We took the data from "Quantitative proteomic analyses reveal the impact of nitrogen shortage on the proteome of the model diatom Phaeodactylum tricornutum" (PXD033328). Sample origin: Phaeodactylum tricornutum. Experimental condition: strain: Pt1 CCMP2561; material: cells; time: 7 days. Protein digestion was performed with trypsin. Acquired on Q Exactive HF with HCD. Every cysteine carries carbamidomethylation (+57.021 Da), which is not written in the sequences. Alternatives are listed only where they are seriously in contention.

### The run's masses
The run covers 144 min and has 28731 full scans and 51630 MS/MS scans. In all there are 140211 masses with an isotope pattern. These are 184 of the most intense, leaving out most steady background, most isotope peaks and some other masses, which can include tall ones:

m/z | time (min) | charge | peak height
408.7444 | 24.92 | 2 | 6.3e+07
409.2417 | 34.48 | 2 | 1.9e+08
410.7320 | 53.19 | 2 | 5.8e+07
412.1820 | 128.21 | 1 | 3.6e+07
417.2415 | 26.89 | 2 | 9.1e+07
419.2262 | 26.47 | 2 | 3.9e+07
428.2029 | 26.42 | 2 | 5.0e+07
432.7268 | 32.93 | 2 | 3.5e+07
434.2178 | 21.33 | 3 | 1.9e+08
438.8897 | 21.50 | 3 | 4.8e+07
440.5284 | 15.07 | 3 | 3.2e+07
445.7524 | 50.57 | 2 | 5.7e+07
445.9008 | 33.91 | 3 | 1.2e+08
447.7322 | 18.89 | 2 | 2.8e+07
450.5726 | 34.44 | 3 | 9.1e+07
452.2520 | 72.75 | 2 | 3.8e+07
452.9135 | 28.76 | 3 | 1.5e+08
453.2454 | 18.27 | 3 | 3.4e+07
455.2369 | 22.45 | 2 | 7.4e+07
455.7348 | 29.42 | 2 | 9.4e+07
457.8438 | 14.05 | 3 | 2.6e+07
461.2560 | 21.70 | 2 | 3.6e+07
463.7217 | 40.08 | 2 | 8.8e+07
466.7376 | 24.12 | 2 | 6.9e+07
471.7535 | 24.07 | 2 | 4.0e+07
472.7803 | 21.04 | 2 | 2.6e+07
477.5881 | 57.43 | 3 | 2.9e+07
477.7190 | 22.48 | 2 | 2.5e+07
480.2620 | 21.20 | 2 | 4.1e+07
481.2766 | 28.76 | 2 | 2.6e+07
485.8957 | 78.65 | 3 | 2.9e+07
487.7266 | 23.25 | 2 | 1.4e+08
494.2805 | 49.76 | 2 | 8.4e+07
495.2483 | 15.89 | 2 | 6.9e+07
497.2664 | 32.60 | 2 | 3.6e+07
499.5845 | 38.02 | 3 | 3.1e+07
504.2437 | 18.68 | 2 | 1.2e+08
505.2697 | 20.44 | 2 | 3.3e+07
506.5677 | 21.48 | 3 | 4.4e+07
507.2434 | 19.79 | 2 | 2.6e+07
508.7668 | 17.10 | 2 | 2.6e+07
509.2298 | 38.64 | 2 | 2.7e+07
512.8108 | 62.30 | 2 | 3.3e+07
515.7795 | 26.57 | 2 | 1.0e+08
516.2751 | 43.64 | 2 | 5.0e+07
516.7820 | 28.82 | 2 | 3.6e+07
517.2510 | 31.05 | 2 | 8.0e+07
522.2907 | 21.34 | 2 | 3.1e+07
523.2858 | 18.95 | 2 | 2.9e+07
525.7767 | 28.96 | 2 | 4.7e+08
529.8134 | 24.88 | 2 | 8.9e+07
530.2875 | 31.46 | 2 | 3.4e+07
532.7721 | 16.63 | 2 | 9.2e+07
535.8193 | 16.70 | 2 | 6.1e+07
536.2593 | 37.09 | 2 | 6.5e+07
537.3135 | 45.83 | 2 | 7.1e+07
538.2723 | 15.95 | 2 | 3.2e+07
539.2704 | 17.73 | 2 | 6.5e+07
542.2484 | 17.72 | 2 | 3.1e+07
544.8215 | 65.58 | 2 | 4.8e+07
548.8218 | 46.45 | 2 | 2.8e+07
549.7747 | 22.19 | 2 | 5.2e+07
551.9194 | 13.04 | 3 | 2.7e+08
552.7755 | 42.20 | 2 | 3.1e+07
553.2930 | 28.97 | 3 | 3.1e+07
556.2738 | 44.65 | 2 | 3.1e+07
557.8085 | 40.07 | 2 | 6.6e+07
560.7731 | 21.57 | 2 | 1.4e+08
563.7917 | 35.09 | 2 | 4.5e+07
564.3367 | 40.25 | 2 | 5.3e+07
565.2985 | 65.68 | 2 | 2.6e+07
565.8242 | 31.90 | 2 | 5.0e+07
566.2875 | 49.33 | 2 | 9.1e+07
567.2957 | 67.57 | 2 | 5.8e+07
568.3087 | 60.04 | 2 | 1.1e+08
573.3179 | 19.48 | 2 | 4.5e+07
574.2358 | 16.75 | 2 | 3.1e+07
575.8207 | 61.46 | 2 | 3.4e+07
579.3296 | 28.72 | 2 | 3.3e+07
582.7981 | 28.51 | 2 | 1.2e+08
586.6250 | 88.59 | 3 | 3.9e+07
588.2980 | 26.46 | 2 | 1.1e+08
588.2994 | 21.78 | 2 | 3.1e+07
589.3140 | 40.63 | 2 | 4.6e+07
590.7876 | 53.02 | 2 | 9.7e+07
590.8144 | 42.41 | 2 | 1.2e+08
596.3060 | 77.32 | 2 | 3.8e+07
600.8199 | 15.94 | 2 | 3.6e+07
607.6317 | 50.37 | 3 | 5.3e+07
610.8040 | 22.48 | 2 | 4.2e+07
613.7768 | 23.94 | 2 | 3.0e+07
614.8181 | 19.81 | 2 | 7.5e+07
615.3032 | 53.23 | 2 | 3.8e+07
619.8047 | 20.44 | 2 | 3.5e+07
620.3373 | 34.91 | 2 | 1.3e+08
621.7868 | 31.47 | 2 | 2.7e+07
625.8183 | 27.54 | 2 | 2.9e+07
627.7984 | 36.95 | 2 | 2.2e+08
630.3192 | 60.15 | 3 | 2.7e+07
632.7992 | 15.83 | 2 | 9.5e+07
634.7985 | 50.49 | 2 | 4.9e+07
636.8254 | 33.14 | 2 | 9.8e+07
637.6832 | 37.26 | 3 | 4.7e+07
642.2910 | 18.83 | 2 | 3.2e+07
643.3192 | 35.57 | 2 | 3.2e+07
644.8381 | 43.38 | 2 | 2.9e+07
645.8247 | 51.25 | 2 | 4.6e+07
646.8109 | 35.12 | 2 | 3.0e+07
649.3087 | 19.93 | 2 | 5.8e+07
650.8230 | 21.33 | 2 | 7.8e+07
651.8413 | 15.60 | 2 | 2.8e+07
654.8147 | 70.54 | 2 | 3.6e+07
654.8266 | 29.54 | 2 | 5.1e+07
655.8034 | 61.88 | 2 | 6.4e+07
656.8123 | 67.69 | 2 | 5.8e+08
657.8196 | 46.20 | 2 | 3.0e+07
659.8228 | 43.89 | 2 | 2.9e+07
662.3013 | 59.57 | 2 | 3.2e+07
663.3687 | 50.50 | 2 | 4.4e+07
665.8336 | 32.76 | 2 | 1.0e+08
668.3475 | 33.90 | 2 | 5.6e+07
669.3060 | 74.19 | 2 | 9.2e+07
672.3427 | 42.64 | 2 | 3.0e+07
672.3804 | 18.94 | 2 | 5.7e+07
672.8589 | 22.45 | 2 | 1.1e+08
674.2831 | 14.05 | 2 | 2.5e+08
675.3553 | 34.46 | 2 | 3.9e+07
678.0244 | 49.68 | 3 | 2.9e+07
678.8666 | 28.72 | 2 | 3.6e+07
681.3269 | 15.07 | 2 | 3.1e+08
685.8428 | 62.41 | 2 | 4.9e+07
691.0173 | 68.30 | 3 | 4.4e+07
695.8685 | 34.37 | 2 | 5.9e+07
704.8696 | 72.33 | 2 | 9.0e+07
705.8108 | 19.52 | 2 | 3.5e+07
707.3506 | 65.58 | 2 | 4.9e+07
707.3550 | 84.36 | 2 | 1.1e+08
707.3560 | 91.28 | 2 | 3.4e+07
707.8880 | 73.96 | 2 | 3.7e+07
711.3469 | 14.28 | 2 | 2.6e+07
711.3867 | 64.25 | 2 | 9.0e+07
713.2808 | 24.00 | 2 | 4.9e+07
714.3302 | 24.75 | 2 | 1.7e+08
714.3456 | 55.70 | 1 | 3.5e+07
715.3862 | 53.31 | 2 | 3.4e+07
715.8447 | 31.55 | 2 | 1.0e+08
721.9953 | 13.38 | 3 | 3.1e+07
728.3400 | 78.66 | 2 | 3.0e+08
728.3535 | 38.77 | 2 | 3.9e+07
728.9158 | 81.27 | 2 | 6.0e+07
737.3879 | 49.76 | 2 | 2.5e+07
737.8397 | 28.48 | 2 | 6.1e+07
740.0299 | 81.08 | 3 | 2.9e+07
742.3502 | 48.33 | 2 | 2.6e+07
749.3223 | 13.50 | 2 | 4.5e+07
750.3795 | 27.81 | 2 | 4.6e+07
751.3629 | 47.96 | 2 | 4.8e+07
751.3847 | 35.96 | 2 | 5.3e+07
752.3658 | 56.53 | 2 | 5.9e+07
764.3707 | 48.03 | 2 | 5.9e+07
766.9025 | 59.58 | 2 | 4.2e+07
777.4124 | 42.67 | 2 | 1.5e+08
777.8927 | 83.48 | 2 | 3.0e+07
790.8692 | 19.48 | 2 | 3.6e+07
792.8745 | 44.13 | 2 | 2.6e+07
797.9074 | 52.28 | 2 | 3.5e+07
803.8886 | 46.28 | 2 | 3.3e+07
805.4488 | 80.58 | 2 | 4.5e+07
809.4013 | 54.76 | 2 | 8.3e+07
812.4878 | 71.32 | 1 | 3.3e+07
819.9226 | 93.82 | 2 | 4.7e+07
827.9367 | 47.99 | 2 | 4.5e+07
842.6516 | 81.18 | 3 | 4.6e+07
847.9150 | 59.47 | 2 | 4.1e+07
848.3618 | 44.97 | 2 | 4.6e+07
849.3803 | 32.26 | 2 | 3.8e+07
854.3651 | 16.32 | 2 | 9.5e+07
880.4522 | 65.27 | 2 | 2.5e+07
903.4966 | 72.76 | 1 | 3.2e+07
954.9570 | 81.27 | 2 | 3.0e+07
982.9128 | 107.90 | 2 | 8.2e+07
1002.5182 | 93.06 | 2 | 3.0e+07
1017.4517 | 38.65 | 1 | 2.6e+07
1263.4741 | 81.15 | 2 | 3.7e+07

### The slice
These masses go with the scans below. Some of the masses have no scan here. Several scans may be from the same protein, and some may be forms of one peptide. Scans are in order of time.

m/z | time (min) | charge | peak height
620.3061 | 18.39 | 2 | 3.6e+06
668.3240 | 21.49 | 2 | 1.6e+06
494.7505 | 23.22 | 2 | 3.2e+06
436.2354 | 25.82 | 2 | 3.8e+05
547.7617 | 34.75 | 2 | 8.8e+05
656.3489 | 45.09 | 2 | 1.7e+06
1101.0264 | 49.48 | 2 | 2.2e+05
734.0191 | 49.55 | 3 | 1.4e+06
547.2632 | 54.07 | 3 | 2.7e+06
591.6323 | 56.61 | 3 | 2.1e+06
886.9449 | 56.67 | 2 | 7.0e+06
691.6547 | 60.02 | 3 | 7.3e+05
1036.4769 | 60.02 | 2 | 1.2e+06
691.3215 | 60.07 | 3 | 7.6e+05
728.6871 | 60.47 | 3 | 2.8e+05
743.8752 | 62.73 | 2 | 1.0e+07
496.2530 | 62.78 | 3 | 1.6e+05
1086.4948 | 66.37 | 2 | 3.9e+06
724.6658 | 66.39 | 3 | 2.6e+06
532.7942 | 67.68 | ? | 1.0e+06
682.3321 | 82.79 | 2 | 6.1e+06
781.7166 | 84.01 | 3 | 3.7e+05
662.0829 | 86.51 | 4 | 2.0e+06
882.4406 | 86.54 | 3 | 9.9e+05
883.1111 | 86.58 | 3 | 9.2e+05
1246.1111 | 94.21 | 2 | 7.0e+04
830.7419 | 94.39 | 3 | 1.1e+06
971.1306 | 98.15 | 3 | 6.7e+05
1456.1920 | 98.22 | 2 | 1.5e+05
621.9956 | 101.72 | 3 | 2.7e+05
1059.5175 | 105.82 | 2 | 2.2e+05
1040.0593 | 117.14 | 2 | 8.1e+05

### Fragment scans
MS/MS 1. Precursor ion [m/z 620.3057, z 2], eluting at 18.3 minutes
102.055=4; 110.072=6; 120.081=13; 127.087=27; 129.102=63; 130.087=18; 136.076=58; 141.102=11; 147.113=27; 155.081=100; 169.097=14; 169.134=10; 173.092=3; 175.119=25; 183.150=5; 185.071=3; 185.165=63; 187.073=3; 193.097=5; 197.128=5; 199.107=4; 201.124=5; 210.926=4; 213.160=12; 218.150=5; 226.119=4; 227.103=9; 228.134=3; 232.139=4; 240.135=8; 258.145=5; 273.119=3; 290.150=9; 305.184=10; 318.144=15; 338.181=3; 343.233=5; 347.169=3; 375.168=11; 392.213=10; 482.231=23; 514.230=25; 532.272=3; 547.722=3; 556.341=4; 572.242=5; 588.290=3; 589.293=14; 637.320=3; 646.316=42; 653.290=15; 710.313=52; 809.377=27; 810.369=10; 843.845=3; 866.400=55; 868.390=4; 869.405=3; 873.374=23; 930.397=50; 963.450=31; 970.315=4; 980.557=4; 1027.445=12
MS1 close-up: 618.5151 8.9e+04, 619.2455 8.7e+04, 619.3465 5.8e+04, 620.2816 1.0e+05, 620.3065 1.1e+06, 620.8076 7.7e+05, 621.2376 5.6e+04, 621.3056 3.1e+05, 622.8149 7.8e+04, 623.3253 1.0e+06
Suggested sequence: VIPGYGGGM[+15.9949]SSAK
P(correct): 0.99
Lower-ranked matches: -
From: Enoyl-[acyl-carrier-protein] reductase (NADH) (PTTT1_LOCUS28402, A0A8J9S8F9)
Ion assignments: {"129.102": "y1-18", "185.165": "a2", "136.076": "Imm-Y", "866.400": "y10-64", "710.313": "y8", "930.397": "y10", "646.316": "y8-64", "963.450": "y11-64", "147.113": "y1", "809.377": "y9-64", "514.230": "y11(2+)", "873.374": "y9", "482.231": "y11-64(2+)", "130.087": "y1-17", "653.290": "y7", "318.144": "y7-18(2+)", "589.293": "y7-64", "1027.445": "y11", "213.160": "b2", "375.168": "internal PGYG", "392.213": "y4", "305.184": "y3", "201.124": "y2-17", "218.150": "y2", "532.272": "y6-64"}

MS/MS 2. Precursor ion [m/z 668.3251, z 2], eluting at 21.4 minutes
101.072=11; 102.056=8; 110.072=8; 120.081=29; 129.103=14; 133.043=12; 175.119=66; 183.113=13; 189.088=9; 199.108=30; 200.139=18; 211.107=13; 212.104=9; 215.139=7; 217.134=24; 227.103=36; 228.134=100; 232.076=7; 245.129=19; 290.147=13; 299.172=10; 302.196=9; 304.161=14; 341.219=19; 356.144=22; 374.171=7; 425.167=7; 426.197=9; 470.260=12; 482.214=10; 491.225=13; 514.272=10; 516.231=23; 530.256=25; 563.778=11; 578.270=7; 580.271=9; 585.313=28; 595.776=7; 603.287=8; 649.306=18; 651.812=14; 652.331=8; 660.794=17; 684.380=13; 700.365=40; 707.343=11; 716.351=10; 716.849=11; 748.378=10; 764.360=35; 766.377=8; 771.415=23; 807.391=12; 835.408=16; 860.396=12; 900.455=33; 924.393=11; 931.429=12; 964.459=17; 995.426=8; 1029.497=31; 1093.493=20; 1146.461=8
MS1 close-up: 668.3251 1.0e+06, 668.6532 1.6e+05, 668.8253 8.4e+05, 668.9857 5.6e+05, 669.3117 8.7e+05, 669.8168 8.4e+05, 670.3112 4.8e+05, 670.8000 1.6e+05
Suggested sequence: INIACPSTGM[+15.9949]QK
P(correct): 0.90
Lower-ranked matches: -
From: 40S ribosomal protein S6 (PHATR_18559, B5Y4X4)
Ion assignments: {"228.134": "b2", "700.365": "y7-64", "764.360": "y7", "341.219": "b3", "200.139": "a2", "649.306": "y6-18", "129.103": "y1-18", "211.107": "b2-17", "860.396": "y8-64", "133.043": "Imm-C(cam)", "931.429": "y9-64", "924.393": "y8", "101.072": "Imm-Q", "299.172": "internal NIA", "580.271": "y5", "995.426": "y9", "374.171": "y7-17(2+)"}

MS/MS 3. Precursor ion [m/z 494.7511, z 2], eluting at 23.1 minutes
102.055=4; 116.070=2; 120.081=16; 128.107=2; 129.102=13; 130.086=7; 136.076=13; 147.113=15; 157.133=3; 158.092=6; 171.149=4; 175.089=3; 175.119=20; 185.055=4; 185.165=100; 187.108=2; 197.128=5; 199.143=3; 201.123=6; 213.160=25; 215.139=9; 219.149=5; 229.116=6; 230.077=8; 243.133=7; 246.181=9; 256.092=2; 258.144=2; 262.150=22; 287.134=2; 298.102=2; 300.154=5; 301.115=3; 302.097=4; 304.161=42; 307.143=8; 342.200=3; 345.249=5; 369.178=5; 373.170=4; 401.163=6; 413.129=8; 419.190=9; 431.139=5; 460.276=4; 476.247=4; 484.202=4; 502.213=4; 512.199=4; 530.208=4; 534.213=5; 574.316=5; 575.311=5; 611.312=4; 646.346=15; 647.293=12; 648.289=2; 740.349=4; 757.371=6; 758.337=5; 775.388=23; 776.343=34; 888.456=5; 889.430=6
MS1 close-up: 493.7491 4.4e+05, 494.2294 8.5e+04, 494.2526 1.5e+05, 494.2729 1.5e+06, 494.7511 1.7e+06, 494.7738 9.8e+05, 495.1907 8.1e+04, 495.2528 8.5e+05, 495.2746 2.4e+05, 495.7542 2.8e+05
Suggested sequence: VIEIDDER
P(correct): 0.99
Lower-ranked matches: -
From: 40S ribosomal protein S6 (PHATR_18559, B5Y4X4)
Ion assignments: {"185.165": "a2", "304.161": "y2", "776.343": "y6", "213.160": "b2", "175.119": "y1", "647.293": "y5", "215.139": "internal IE-28", "419.190": "y3", "243.133": "internal IE", "158.092": "y1-17", "889.430": "y7", "229.116": "internal ID", "201.123": "internal ID-28", "758.337": "y6-18", "534.213": "y4", "102.055": "Imm-E", "342.200": "b3", "287.134": "y2-17"}

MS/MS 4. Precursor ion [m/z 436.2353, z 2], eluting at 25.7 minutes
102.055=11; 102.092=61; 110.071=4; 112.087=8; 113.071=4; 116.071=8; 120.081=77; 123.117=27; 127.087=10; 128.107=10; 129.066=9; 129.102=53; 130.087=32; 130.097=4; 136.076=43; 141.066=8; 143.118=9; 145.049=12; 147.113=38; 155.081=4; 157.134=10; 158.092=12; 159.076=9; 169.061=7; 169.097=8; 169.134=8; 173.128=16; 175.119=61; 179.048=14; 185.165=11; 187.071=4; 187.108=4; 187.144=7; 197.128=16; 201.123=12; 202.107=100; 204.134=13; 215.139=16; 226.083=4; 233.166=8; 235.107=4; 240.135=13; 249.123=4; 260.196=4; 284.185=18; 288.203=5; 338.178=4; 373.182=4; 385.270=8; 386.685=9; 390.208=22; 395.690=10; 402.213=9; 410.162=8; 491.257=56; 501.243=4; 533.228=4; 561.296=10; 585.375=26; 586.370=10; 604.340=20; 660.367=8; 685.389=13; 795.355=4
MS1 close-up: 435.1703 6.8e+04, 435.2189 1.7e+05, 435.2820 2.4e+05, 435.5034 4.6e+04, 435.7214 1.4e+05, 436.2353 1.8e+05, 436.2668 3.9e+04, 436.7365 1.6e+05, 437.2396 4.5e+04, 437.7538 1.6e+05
Suggested sequence: [-17.0265]-QGVLTNTR
P(correct): 0.99
Lower-ranked matches: -
From: 40S ribosomal protein S6 (PHATR_18559, B5Y4X4)
Ion assignments: {"175.119": "y1", "491.257": "y4", "390.208": "y3", "604.340": "y5", "240.135": "a3", "158.092": "y1-17", "141.066": "a2", "112.087": "Imm-R-17", "169.061": "b2", "373.182": "y3-17"}

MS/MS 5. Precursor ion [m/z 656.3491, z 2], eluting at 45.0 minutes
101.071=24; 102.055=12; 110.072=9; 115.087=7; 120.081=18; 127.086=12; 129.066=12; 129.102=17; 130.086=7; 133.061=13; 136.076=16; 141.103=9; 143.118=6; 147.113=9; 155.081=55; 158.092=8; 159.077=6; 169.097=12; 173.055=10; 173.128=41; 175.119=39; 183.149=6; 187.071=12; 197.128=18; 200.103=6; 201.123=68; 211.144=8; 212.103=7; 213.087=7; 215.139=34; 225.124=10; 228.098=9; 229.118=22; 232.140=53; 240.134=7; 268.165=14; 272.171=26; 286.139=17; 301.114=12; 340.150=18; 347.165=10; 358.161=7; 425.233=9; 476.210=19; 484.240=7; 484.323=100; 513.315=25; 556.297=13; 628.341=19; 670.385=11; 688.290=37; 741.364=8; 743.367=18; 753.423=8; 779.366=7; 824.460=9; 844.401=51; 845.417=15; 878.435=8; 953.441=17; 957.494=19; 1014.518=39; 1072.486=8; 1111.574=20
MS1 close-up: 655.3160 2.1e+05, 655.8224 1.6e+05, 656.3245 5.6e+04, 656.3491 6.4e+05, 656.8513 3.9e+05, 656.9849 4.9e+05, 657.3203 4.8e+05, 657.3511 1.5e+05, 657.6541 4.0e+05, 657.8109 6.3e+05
Suggested sequence: TVPGLTDDQIPR
P(correct): 0.99
Lower-ranked matches: -
From: 40S ribosomal protein S6 (PHATR_18559, B5Y4X4)
Ion assignments: {"201.123": "b2", "173.128": "a2", "175.119": "y1", "1014.518": "y9", "272.171": "y2", "513.315": "y4", "101.071": "Imm-Q", "1111.574": "y10", "628.341": "y5", "957.494": "y8", "743.367": "y6", "268.165": "internal PGL", "158.092": "y1-17", "484.240": "internal PGLTD"}

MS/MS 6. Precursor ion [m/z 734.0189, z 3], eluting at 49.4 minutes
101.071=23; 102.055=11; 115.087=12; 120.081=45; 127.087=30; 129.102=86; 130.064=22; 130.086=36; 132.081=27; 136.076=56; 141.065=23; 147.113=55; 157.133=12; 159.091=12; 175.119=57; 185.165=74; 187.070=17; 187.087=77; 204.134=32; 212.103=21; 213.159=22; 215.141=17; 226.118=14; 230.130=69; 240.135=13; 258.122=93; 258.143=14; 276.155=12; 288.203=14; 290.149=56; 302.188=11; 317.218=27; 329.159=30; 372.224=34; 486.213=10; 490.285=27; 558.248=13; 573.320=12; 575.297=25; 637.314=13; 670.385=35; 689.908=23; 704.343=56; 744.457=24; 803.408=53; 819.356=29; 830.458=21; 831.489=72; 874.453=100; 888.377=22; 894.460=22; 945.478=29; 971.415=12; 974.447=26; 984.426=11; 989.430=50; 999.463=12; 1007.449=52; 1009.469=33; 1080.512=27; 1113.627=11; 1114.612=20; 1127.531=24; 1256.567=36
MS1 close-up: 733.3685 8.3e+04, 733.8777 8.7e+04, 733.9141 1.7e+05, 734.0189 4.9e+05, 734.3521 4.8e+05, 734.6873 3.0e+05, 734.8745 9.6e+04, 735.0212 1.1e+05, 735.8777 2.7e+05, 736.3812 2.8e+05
Suggested sequence: KGQFNEDSTLADGSLM[+15.9949]TIEK
P(correct): 0.99
Lower-ranked matches: -
From: Enoyl-[acyl-carrier-protein] reductase (NADH) (PTTT1_LOCUS28402, A0A8J9S8F9)
Ion assignments: {"129.102": "y1-18", "704.343": "b6", "147.113": "y1", "1007.449": "b9", "989.430": "b9-18", "120.081": "Imm-F", "130.086": "y1-17", "1009.469": "y9", "819.356": "b7", "1080.512": "y10", "490.285": "y4", "575.297": "b5", "101.071": "Imm-Q", "888.377": "b8-18", "894.460": "y8", "830.458": "y8-64", "258.143": "y2-18", "637.314": "y5", "999.463": "y18-17(2+)", "276.155": "y2", "573.320": "y5-64", "102.055": "Imm-E"}

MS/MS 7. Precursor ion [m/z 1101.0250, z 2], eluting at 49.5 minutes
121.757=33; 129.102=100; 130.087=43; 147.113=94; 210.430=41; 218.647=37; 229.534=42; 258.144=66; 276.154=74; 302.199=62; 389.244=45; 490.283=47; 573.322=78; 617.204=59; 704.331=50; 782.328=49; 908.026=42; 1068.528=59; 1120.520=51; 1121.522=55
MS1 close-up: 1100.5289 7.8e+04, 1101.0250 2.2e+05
Suggested sequence: KGQFNEDSTLADGSLM[+15.9949]TIEK via the M+1 peak
P(correct): 0.90
Lower-ranked matches: -
From: Enoyl-[acyl-carrier-protein] reductase (NADH) (PTTT1_LOCUS28402, A0A8J9S8F9)
Ion assignments: {"129.102": "y1-18", "147.113": "y1", "573.322": "y5-64", "276.154": "y2", "258.144": "y2-18", "1068.528": "prec-64(2+)", "1121.522": "b10 iso1", "1120.520": "b10", "704.331": "b6", "490.283": "y4", "389.244": "y3", "130.087": "y1-17"}

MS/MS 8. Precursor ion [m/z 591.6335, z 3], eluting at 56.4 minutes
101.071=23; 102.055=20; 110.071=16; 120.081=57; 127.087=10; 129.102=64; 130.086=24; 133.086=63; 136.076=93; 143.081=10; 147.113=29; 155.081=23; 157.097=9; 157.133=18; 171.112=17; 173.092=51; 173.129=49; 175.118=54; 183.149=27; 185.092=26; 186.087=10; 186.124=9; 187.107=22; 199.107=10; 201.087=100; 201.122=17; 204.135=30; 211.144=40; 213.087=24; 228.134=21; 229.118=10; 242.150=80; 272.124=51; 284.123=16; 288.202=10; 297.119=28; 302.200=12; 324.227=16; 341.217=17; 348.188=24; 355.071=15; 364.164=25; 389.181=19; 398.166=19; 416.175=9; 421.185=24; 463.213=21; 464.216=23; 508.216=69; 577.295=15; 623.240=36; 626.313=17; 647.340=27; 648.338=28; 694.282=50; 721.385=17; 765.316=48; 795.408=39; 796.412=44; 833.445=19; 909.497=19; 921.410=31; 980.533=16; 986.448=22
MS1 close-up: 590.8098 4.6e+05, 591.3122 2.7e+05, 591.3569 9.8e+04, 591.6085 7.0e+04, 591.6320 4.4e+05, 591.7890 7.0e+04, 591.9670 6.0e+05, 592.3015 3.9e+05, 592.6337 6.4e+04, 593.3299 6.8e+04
Suggested sequence: EGQTPIIIGVAADSGCGK
P(correct): 0.99
Lower-ranked matches: -
From: Phosphoribulokinase (Prk, B5Y5F0)
Ion assignments: {"242.150": "internal VAA", "508.216": "y5", "129.102": "y1-18", "694.282": "y7", "765.316": "y8", "623.240": "y6", "921.410": "y10", "204.135": "y2", "147.113": "y1", "297.119": "b3-18", "364.164": "y3", "130.086": "y1-17", "421.185": "y4", "101.071": "Imm-Q", "187.107": "y2-17", "228.134": "internal GVA", "102.055": "a1", "398.166": "b4-18", "909.497": "b9", "626.313": "b6", "721.385": "b7-18", "341.217": "internal IGVA", "324.227": "internal PII", "416.175": "b4", "186.124": "y2-18"}

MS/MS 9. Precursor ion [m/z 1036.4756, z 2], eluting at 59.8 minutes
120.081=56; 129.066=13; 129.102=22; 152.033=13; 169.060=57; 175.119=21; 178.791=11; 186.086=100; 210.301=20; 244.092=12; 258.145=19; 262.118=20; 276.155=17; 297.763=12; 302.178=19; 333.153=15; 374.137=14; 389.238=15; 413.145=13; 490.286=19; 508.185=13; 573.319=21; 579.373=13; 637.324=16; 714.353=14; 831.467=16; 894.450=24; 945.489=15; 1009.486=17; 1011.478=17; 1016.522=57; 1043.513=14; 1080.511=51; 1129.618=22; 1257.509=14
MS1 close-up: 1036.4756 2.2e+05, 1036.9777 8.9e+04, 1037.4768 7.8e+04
Relative to scan 6, this peptide measures about 128.10 Da lighter. Recurring here: scan 6's y2, y4, y5, y8, y9 and y10.
Suggested sequence: GQFNEDSTLADGSLM[+15.9949]TIEK
P(correct): 0.99
Lower-ranked matches: -
From: Enoyl-[acyl-carrier-protein] reductase (NADH) (PTTT1_LOCUS28402, A0A8J9S8F9)
Ion assignments: {"186.086": "b2", "1016.522": "y10-64", "169.060": "b2-17", "120.081": "Imm-F", "1080.511": "y10", "894.450": "y8", "129.102": "y1-18", "573.319": "y5-64", "262.118": "internal FN", "258.145": "y2-18", "490.286": "y4", "276.155": "y2", "1009.486": "y9", "637.324": "y5", "389.238": "y3", "945.489": "y9-64", "333.153": "b3", "244.092": "internal NE"}

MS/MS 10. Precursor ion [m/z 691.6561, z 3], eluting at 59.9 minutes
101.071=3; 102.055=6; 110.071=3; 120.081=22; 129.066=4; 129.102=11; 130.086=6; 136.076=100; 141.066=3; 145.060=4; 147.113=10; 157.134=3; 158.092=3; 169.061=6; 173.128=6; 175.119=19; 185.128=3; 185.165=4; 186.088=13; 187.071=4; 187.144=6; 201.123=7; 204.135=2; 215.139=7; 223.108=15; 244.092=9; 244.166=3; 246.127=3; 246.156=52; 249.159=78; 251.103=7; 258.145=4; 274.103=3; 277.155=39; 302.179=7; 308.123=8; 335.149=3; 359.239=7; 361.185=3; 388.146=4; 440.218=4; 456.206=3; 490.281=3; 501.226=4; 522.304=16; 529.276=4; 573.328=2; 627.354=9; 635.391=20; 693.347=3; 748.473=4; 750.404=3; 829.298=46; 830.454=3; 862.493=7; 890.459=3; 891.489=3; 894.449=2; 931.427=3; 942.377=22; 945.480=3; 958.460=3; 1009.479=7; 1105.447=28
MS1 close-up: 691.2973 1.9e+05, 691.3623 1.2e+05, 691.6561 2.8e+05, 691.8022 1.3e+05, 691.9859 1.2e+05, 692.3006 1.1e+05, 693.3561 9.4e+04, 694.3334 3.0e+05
Suggested sequence: GQFNEDSTLADGSLM[+15.9949]TIEK via the M+1 peak
P(correct): 0.85
Lower-ranked matches: something unlisted (confidence 0.15)
From: Enoyl-[acyl-carrier-protein] reductase (NADH) (PTTT1_LOCUS28402, A0A8J9S8F9)
Ion assignments: {"120.081": "Imm-F", "186.088": "b2", "129.102": "y1-18", "147.113": "y1", "1009.479": "y9", "130.086": "y1-17", "169.061": "b2-17", "102.055": "Imm-E", "258.145": "y2-18", "830.454": "y8-64", "101.071": "Imm-Q", "490.281": "y4", "750.404": "y6", "945.480": "y9-64", "158.092": "a2", "894.449": "y8"}

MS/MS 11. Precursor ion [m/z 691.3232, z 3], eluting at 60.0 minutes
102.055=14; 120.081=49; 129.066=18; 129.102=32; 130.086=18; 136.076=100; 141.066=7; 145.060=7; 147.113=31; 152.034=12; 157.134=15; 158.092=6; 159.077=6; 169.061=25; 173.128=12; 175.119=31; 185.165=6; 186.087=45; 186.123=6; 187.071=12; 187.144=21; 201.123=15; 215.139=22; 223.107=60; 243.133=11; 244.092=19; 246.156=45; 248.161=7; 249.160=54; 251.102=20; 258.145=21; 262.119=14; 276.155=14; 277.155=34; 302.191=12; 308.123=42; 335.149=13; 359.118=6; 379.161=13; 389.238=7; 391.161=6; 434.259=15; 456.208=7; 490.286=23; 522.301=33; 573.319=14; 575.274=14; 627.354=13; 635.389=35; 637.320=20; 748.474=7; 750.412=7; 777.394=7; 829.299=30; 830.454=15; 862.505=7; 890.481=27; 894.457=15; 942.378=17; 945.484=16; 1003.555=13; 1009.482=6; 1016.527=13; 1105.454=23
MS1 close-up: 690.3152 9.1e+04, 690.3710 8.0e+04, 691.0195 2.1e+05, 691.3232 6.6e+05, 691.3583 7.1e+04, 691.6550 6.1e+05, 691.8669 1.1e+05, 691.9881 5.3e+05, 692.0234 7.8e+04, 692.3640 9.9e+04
Same neutral mass as scan 9, in a different charge state and at about the same time. Shared peaks include scan 9's b2, y2, y3, y4, y5, y8 and y9.
Suggested sequence: GQFNEDSTLADGSLM[+15.9949]TIEK
P(correct): 0.99
Lower-ranked matches: -
From: Enoyl-[acyl-carrier-protein] reductase (NADH) (PTTT1_LOCUS28402, A0A8J9S8F9)
Ion assignments: {"120.081": "Imm-F", "186.087": "b2", "129.102": "y1-18", "147.113": "y1", "169.061": "b2-17", "490.286": "y4", "258.145": "y2-18", "637.320": "y5", "244.092": "internal ADG", "130.086": "y1-17", "945.484": "y9-64", "830.454": "y8-64", "894.457": "y8", "573.319": "y5-64", "276.155": "y2", "102.055": "Imm-E", "1016.527": "y10-64", "750.412": "y6", "389.238": "y3", "158.092": "a2", "359.118": "internal NED", "391.161": "internal FNE", "1009.482": "y9"}

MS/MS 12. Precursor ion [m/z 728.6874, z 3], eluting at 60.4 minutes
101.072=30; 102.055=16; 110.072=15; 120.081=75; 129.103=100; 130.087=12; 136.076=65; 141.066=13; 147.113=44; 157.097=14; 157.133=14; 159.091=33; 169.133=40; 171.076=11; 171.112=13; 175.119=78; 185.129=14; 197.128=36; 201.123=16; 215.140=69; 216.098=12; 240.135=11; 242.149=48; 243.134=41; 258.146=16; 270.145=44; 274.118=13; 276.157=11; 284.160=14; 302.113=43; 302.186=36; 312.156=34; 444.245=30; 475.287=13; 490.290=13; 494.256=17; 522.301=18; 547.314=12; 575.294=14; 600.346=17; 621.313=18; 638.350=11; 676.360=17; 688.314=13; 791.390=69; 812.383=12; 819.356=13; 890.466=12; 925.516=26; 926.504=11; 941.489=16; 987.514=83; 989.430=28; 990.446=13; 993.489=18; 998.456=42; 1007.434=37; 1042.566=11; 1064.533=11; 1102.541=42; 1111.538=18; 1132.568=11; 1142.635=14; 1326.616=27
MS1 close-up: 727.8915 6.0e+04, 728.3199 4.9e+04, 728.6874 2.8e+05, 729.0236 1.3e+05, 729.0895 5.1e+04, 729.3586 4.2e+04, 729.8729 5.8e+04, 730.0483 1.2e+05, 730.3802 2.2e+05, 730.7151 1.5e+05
Against scan 6, the neutral mass is about 15.99 Da lighter. The peaks in common include scan 6's b5, b7, b9, y1, y2 and y4. Moved by the same mass: scan 6's y9 to 993.489, y10 to 1064.533.
Suggested sequence: KGQFNEDSTLADGSLMTIEK
P(correct): 0.90
Lower-ranked matches: -
From: Enoyl-[acyl-carrier-protein] reductase (NADH) (PTTT1_LOCUS28402, A0A8J9S8F9)
Ion assignments: {"129.103": "y1-18", "120.081": "Imm-F", "147.113": "y1", "1007.434": "b9", "101.072": "Imm-Q", "989.430": "b9-18", "993.489": "y9", "258.146": "y2-18", "102.055": "Imm-E", "575.294": "b5", "819.356": "b7", "490.290": "y4", "130.087": "y1-17", "276.157": "y2", "1064.533": "y10"}

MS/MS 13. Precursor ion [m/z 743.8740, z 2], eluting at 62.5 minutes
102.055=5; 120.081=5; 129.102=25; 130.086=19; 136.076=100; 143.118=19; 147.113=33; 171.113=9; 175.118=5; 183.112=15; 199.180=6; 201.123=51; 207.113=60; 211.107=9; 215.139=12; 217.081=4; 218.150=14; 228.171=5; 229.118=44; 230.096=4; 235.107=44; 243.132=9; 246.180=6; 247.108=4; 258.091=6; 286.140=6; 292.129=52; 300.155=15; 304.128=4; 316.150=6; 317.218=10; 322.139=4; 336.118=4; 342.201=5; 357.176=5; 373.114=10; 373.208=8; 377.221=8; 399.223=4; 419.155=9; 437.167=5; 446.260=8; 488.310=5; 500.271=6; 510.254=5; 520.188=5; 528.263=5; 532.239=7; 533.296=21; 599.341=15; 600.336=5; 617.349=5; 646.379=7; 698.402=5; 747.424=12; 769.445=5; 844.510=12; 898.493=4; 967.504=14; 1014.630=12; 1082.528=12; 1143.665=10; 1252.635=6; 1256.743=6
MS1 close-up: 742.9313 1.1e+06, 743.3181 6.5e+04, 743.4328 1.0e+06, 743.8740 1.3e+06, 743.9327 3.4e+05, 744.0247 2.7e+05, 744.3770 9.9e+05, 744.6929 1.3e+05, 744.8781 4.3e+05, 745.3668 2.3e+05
Suggested sequence: YAGLDGYTISEVAK
P(correct): 0.99
Lower-ranked matches: -
From: Enoyl-[acyl-carrier-protein] reductase (NADH) (PTTT1_LOCUS28402, A0A8J9S8F9)
Ion assignments: {"136.076": "Imm-Y", "207.113": "a2", "292.129": "b3", "201.123": "y2-17", "235.107": "b2", "147.113": "y1", "129.102": "y1-18", "533.296": "y5", "143.118": "internal GL-28", "130.086": "y1-17", "300.155": "internal EVA", "218.150": "y2", "967.504": "y9", "1082.528": "y10", "747.424": "y7", "215.139": "internal TI", "317.218": "y3", "171.113": "internal GL", "446.260": "y4", "646.379": "y6", "1252.635": "y12", "316.150": "internal SEV", "286.140": "internal GLD", "437.167": "internal DGYT", "102.055": "Imm-E", "357.176": "internal AGLD", "322.139": "internal GYT", "217.081": "internal SE", "304.128": "internal GYT-18", "336.118": "internal DGY"}
Further peaks fit a co-eluting peptide: EVIEGIVKEELVK (2+, m/z 742.93): b2 229.118, y2 246.180, b3 342.201, y4 488.310, b5 528.263, y5 617.349, y7 844.510, y10 1143.665, y11 1256.743

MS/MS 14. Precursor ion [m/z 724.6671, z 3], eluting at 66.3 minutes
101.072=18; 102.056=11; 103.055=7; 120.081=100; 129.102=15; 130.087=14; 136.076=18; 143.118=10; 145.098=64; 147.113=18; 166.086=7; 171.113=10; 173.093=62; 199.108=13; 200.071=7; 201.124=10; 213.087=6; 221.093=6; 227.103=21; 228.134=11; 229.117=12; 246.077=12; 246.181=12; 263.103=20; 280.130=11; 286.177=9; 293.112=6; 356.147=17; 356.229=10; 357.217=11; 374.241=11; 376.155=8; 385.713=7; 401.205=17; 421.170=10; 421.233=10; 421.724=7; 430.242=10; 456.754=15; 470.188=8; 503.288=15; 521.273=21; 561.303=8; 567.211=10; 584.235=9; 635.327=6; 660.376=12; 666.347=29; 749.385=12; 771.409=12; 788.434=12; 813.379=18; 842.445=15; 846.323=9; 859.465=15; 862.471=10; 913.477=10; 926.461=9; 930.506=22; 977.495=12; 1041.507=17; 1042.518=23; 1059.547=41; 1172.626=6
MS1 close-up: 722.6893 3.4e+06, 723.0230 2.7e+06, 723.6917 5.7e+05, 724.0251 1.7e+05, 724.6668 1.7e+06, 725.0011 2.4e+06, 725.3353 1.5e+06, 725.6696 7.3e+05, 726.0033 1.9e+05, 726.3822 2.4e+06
Suggested sequence: TALDPEENNFDLM[+15.9949]YEQVK
P(correct): 0.99
Lower-ranked matches: -
From: Phosphoribulokinase (Prk, B5Y5F0)
Ion assignments: {"120.081": "Imm-F", "145.098": "a2", "173.093": "b2", "666.347": "y5", "227.103": "internal PE", "263.103": "internal FD", "813.379": "y6", "136.076": "Imm-Y", "147.113": "y1", "101.072": "Imm-Q", "401.205": "b4", "1041.507": "y8", "356.147": "internal PEE", "129.102": "y1-18", "503.288": "y4", "130.087": "y1-17", "199.108": "internal PE-28", "977.495": "y8-64", "749.385": "y6-64", "246.181": "y2", "229.117": "internal LD", "228.134": "internal QV", "374.241": "y3", "102.056": "Imm-E", "357.217": "y3-17", "201.124": "internal LD-28", "862.471": "y7-64", "356.229": "y3-18", "421.170": "internal YEQ", "926.461": "y7", "584.235": "internal PEENN", "286.177": "b3", "470.188": "internal PEEN", "376.155": "internal DLM[+15.9949]", "293.112": "internal YE", "213.087": "internal DP"}

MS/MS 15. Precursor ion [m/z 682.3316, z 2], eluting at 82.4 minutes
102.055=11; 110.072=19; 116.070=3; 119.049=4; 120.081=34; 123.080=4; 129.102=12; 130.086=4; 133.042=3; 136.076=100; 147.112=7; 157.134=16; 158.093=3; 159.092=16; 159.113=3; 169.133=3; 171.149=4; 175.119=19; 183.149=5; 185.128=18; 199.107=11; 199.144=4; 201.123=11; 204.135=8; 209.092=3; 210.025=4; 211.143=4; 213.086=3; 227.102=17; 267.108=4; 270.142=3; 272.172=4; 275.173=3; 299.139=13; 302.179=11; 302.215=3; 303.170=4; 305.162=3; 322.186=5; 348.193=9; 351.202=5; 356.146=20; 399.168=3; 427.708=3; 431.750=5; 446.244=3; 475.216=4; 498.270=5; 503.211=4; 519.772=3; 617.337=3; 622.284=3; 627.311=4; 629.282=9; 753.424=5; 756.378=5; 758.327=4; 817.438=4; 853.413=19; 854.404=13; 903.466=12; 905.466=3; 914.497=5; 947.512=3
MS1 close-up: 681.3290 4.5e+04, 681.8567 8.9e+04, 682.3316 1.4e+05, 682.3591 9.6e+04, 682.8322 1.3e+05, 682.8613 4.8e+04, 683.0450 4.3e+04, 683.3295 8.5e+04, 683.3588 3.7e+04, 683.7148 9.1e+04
Suggested sequence: LAYYPEEFFGK
P(correct): 0.99
Lower-ranked matches: -
From: Phosphoribulokinase (Prk, B5Y5F0)
Ion assignments: {"136.076": "Imm-Y", "120.081": "Imm-F", "356.146": "internal PEE", "853.413": "y7", "185.128": "b2", "227.102": "internal PE", "157.134": "a2", "129.102": "y1-18", "199.107": "internal PE-28", "102.055": "Imm-E", "348.193": "b3", "204.135": "y2", "147.112": "y1", "498.270": "y4", "351.202": "y3", "503.211": "internal PEEF", "627.311": "y5", "130.086": "y1-17", "209.092": "internal PE-18"}

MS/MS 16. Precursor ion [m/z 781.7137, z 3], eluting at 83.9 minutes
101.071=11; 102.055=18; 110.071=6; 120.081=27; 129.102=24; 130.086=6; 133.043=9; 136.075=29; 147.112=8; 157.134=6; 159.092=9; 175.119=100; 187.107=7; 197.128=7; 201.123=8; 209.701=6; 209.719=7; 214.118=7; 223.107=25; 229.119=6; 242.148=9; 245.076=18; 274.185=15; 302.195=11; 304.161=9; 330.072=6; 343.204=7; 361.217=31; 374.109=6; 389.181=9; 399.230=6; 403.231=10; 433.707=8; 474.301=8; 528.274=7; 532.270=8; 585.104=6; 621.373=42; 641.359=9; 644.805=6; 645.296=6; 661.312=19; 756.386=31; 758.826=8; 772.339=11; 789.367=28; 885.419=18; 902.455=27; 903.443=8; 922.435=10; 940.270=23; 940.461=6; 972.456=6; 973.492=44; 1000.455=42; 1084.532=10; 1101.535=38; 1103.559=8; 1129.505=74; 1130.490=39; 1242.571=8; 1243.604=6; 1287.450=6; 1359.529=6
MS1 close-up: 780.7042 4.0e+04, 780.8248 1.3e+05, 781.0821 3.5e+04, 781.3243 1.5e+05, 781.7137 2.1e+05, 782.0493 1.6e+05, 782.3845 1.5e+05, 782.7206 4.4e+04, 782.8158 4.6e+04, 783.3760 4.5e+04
Suggested sequence: RLEELDEDEIQALQEEVER
P(correct): 0.99
Lower-ranked matches: -
From: Uncharacterized protein (PTTT1_LOCUS12707, A0A8J9SZD5)
Ion assignments: {"175.119": "y1", "1129.505": "b9", "973.492": "y8", "1000.455": "b8", "1101.535": "y9", "756.386": "b6", "789.367": "y6", "902.455": "y7", "661.312": "y5", "102.055": "Imm-E", "245.076": "internal DE", "885.419": "b7", "101.071": "Imm-Q", "772.339": "y6-17", "1084.532": "y9-17", "403.231": "y3", "304.161": "y2", "641.359": "b5", "242.148": "internal IQ", "201.123": "internal LD-28", "1242.571": "b10", "532.270": "y4", "528.274": "b4", "972.456": "a8", "229.119": "internal LD", "399.230": "b3"}

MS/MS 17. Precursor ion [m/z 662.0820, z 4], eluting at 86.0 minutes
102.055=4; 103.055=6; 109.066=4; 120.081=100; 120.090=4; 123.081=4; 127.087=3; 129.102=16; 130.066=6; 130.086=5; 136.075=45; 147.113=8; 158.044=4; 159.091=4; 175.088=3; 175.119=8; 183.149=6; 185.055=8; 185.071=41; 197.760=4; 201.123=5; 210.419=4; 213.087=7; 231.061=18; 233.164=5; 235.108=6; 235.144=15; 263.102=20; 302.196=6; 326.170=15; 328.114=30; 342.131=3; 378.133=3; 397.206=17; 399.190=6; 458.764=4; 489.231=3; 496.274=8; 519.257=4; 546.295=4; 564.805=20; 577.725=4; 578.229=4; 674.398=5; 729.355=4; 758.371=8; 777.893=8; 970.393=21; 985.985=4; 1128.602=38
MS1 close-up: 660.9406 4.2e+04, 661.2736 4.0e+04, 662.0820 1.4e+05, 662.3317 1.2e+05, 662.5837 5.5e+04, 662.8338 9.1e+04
Suggested sequence: VYPLDAVFDAPDDVPDEIKENKR
P(correct): 0.90
Lower-ranked matches: -
From: Enoyl-[acyl-carrier-protein] reductase (NADH) (PTTT1_LOCUS28402, A0A8J9S8F9)
Ion assignments: {"120.081": "Imm-F", "136.075": "Imm-Y", "1128.602": "y9", "328.114": "internal PDD", "564.805": "y9(2+)", "263.102": "internal FD", "231.061": "internal DD", "397.206": "internal PLDA", "235.144": "a2", "326.170": "internal PLD", "175.119": "y1", "496.274": "internal PLDAV", "777.893": "y13(2+)", "213.087": "internal PD", "235.108": "internal FD-28", "674.398": "y5", "102.055": "Imm-E", "458.764": "y7(2+)", "546.295": "y4", "342.131": "internal PDE"}

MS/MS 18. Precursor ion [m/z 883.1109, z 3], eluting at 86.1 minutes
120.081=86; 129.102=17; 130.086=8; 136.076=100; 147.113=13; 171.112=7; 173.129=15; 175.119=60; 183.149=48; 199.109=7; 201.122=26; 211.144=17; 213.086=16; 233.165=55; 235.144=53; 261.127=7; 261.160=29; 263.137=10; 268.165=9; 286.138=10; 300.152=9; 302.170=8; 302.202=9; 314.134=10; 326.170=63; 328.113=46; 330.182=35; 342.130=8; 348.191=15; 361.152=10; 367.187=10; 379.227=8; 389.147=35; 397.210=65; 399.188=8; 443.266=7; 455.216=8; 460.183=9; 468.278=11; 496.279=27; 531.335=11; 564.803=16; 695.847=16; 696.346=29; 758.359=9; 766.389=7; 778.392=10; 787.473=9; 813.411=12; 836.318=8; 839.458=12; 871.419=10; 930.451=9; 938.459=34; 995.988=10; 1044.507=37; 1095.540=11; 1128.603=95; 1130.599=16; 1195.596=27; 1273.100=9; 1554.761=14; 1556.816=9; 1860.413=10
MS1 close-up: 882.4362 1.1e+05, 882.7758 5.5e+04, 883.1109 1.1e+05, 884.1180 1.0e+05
Suggested sequence: VYPLDAVFDAPDDVPDEIKENKR via the M+2 peak
P(correct): 0.85
Lower-ranked matches: something unlisted (confidence 0.15)
From: Enoyl-[acyl-carrier-protein] reductase (NADH) (PTTT1_LOCUS28402, A0A8J9S8F9)
Ion assignments: {"136.076": "Imm-Y", "1128.603": "y9", "120.081": "Imm-F", "397.210": "internal PLDA", "326.170": "internal PLD", "175.119": "y1", "235.144": "a2", "328.113": "internal PDD", "496.279": "internal PLDAV", "564.803": "y9(2+)", "1554.761": "y13", "813.411": "y14(2+)", "286.138": "internal DAV", "263.137": "b2", "787.473": "y6", "300.152": "internal LDA", "455.216": "internal PDEI", "342.130": "internal PDE"}

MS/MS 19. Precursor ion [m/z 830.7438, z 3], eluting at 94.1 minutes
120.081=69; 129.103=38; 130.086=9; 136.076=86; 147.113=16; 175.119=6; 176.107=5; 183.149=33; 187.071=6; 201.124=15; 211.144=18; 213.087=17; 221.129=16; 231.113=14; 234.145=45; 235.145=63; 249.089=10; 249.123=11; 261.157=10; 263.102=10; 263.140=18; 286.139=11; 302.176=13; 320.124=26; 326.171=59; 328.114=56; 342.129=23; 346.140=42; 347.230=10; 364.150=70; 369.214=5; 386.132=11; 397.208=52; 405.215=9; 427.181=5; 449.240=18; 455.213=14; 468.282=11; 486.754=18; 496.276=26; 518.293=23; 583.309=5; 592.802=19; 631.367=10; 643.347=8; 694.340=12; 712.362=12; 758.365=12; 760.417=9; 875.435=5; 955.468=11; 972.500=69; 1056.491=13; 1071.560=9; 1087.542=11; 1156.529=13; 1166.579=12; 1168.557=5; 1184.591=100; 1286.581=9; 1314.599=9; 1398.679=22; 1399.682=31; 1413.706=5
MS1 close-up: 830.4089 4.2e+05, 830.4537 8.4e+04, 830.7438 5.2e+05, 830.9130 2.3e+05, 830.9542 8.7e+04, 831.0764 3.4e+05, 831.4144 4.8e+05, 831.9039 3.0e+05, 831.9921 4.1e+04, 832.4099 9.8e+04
Suggested sequence: VYPLDAVFDAPDDVPDEIKENK via the M+1 peak
P(correct): 0.90
Lower-ranked matches: -
From: Enoyl-[acyl-carrier-protein] reductase (NADH) (PTTT1_LOCUS28402, A0A8J9S8F9)
Ion assignments: {"136.076": "Imm-Y", "972.500": "y8", "120.081": "Imm-F", "235.145": "a2", "326.171": "internal PLD", "328.114": "internal PDD", "397.208": "internal PLDA", "129.103": "y1-18", "1399.682": "y12 iso1", "496.276": "internal PLDAV", "518.293": "y4", "342.129": "internal PDE", "1398.679": "y12", "263.140": "b2", "486.754": "y8(2+)", "147.113": "y1", "455.213": "internal PDEI", "286.139": "internal DAV", "955.468": "y8-17", "261.157": "y2", "1071.560": "y9", "130.086": "y1-17", "760.417": "y6", "643.347": "internal PLDAVF", "583.309": "internal PDEIK", "875.435": "y7", "427.181": "internal PDDV"}

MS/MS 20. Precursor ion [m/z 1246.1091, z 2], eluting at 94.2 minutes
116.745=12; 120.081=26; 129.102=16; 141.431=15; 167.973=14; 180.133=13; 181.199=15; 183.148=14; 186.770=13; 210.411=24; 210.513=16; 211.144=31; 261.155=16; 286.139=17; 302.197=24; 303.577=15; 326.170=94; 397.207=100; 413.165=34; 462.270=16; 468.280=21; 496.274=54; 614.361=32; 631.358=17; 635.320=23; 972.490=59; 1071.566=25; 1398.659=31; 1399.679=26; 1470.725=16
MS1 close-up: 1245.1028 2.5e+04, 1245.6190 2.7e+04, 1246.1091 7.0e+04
Suggested sequence: VYPLDAVFDAPDDVPDEIKENK via the M+2 peak
P(correct): 0.60
Lower-ranked matches: something unlisted (confidence 0.40)
From: Enoyl-[acyl-carrier-protein] reductase (NADH) (PTTT1_LOCUS28402, A0A8J9S8F9), if the peptide is right
Ion assignments: {"397.207": "internal PLDA", "326.170": "internal PLD", "972.490": "y8", "496.274": "internal PLDAV", "614.361": "y5-17", "1398.659": "y12", "120.081": "Imm-F", "1071.566": "y9", "286.139": "internal DAV", "129.102": "y1-18", "261.155": "y2"}

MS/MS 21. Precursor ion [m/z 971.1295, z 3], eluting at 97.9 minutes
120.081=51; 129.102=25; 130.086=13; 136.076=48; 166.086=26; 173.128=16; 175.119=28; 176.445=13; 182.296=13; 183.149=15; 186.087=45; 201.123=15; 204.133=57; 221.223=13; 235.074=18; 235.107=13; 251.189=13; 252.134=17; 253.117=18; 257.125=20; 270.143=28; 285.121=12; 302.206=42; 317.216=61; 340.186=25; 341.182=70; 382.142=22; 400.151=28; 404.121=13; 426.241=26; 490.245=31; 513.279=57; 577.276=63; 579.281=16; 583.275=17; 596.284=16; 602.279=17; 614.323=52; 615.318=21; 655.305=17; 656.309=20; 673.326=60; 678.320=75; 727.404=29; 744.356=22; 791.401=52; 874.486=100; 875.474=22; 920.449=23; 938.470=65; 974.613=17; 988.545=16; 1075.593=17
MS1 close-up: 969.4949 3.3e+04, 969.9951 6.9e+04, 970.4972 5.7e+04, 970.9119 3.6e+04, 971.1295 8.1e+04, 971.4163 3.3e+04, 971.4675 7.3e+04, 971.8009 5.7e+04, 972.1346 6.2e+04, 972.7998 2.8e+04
Suggested sequence: ANAPLEQDLYSDDVGNASLFLTSPM[+15.9949]AR
P(correct): 0.90
Lower-ranked matches: -
From: Enoyl-[acyl-carrier-protein] reductase (NADH) (PTTT1_LOCUS28402, A0A8J9S8F9)
Ion assignments: {"678.320": "y6", "938.470": "y8", "577.276": "y5", "513.279": "y5-64", "791.401": "y7", "614.323": "y6-64", "120.081": "Imm-F", "136.076": "Imm-Y", "186.087": "b2", "490.245": "y4", "727.404": "y7-64", "175.119": "y1", "340.186": "internal PLE", "257.125": "b3", "583.275": "internal PLEQD", "579.281": "b6-17"}

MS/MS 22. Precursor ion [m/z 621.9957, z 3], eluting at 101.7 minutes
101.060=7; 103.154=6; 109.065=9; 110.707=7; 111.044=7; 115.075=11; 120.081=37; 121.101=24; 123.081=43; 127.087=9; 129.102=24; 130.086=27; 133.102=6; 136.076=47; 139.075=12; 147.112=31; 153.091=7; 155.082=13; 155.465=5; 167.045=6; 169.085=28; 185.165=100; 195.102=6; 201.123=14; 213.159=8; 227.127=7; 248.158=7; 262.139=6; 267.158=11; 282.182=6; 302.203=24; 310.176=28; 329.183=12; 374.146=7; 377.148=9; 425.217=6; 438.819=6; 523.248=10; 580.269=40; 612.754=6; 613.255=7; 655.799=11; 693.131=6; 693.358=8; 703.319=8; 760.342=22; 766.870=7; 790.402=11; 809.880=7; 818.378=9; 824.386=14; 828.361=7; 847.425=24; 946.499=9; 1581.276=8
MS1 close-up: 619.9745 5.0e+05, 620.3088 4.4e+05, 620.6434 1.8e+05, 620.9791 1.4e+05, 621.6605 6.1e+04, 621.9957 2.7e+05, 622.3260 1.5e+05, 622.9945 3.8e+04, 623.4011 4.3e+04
Suggested sequence: LTNIFGGDVVGPLGGGFDK via the M+1 peak
P(correct): 0.99
Lower-ranked matches: -
From: Phosphoribulokinase (Prk, B5Y5F0)
Ion assignments: {"580.269": "y6", "120.081": "Imm-F", "147.112": "y1", "130.086": "y1-17", "129.102": "y1-18", "847.425": "y9", "329.183": "b3", "790.402": "y8", "523.248": "y5", "946.499": "y10", "693.358": "y7", "262.139": "y2"}

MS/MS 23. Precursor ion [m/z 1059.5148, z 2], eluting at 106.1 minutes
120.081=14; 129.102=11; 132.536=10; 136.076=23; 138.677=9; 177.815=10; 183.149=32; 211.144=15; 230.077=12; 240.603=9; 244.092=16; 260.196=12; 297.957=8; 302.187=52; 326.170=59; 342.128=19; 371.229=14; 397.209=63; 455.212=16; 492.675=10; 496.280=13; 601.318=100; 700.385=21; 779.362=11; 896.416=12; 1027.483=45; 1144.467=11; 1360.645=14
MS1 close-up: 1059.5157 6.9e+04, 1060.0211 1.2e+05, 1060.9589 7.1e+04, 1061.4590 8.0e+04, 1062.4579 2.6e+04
Suggested sequence: VYPLDAVFDAPDDVPDEIK
P(correct): 0.90
Lower-ranked matches: -
From: Enoyl-[acyl-carrier-protein] reductase (NADH) (PTTT1_LOCUS28402, A0A8J9S8F9)
Ion assignments: {"601.318": "y5", "397.209": "internal PLDA", "326.170": "internal PLD", "1027.483": "y9", "136.076": "Imm-Y", "700.385": "y6", "342.128": "internal PDE", "455.212": "internal PDEI", "120.081": "Imm-F", "371.229": "y3-18", "260.196": "y2", "129.102": "y1-18"}

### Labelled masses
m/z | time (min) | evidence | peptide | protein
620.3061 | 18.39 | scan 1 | VIPGYGGGM[+15.9949]SSAK | Enoyl-[acyl-carrier-protein] reductase (NADH) (A0A8J9S8F9)
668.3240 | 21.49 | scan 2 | INIACPSTGM[+15.9949]QK | 40S ribosomal protein S6 (B5Y4X4)
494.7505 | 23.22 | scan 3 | VIEIDDER | 40S ribosomal protein S6 (B5Y4X4)
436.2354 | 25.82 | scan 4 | [-17.0265]-QGVLTNTR | 40S ribosomal protein S6 (B5Y4X4)
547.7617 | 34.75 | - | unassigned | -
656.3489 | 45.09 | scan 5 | TVPGLTDDQIPR | 40S ribosomal protein S6 (B5Y4X4)
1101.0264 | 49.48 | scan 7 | KGQFNEDSTLADGSLM[+15.9949]TIEK via the M+1 peak | Enoyl-[acyl-carrier-protein] reductase (NADH) (A0A8J9S8F9)
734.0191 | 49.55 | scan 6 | KGQFNEDSTLADGSLM[+15.9949]TIEK | Enoyl-[acyl-carrier-protein] reductase (NADH) (A0A8J9S8F9)
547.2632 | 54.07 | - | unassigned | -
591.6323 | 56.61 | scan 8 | EGQTPIIIGVAADSGCGK | Prk
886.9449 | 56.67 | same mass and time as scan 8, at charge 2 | EGQTPIIIGVAADSGCGK | Prk
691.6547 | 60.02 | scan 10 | GQFNEDSTLADGSLM[+15.9949]TIEK via the M+1 peak | Enoyl-[acyl-carrier-protein] reductase (NADH) (A0A8J9S8F9)
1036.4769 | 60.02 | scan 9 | GQFNEDSTLADGSLM[+15.9949]TIEK | Enoyl-[acyl-carrier-protein] reductase (NADH) (A0A8J9S8F9)
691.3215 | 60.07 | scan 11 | GQFNEDSTLADGSLM[+15.9949]TIEK | Enoyl-[acyl-carrier-protein] reductase (NADH) (A0A8J9S8F9)
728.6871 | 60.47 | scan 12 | KGQFNEDSTLADGSLMTIEK | Enoyl-[acyl-carrier-protein] reductase (NADH) (A0A8J9S8F9)
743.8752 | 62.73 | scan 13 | YAGLDGYTISEVAK | Enoyl-[acyl-carrier-protein] reductase (NADH) (A0A8J9S8F9)
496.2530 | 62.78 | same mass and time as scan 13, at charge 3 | YAGLDGYTISEVAK | Enoyl-[acyl-carrier-protein] reductase (NADH) (A0A8J9S8F9)
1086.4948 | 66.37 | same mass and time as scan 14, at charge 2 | TALDPEENNFDLM[+15.9949]YEQVK | Prk
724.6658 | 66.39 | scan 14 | TALDPEENNFDLM[+15.9949]YEQVK | Prk
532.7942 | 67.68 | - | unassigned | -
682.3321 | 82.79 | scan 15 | LAYYPEEFFGK | Prk
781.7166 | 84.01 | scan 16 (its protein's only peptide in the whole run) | RLEELDEDEIQALQEEVER | Uncharacterized protein (A0A8J9SZD5) (rests on one peptide)
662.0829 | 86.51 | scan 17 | VYPLDAVFDAPDDVPDEIKENKR | Enoyl-[acyl-carrier-protein] reductase (NADH) (A0A8J9S8F9)
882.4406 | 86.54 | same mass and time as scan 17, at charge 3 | VYPLDAVFDAPDDVPDEIKENKR | Enoyl-[acyl-carrier-protein] reductase (NADH) (A0A8J9S8F9)
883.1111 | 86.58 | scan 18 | VYPLDAVFDAPDDVPDEIKENKR via the M+2 peak | Enoyl-[acyl-carrier-protein] reductase (NADH) (A0A8J9S8F9)
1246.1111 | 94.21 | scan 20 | VYPLDAVFDAPDDVPDEIKENK via the M+2 peak (uncertain) | Enoyl-[acyl-carrier-protein] reductase (NADH) (A0A8J9S8F9), if the peptide is right
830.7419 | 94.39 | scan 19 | VYPLDAVFDAPDDVPDEIKENK via the M+1 peak | Enoyl-[acyl-carrier-protein] reductase (NADH) (A0A8J9S8F9)
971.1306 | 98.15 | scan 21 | ANAPLEQDLYSDDVGNASLFLTSPM[+15.9949]AR | Enoyl-[acyl-carrier-protein] reductase (NADH) (A0A8J9S8F9)
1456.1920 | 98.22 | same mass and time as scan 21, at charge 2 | ANAPLEQDLYSDDVGNASLFLTSPM[+15.9949]AR | Enoyl-[acyl-carrier-protein] reductase (NADH) (A0A8J9S8F9)
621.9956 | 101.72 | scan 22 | LTNIFGGDVVGPLGGGFDK via the M+1 peak | Prk
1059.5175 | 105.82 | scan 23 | VYPLDAVFDAPDDVPDEIK | Enoyl-[acyl-carrier-protein] reductase (NADH) (A0A8J9S8F9)
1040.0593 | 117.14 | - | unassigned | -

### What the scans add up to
- Scans 1, 6, 7, 9, 10, 11, 12, 13, 17, 18, 19, 21 and 23: 8 peptides of Enoyl-[acyl-carrier-protein] reductase (NADH) (PTTT1_LOCUS28402, A0A8J9S8F9). These scans cover residues 56-112, 185-197 and 254-280 of its 310 residues. Scan 20 may belong here too.
- Scans 2, 3, 4 and 5: 4 peptides of 40S ribosomal protein S6 (PHATR_18559, B5Y4X4). These scans cover residues 3-22, 65-72 and 120-131 of its 245 residues.
- Scans 8, 14, 15 and 22: 4 peptides of Phosphoribulokinase (Prk, B5Y5F0). These scans cover residues 42-59, 66-84, 119-136 and 301-311 of its 396 residues.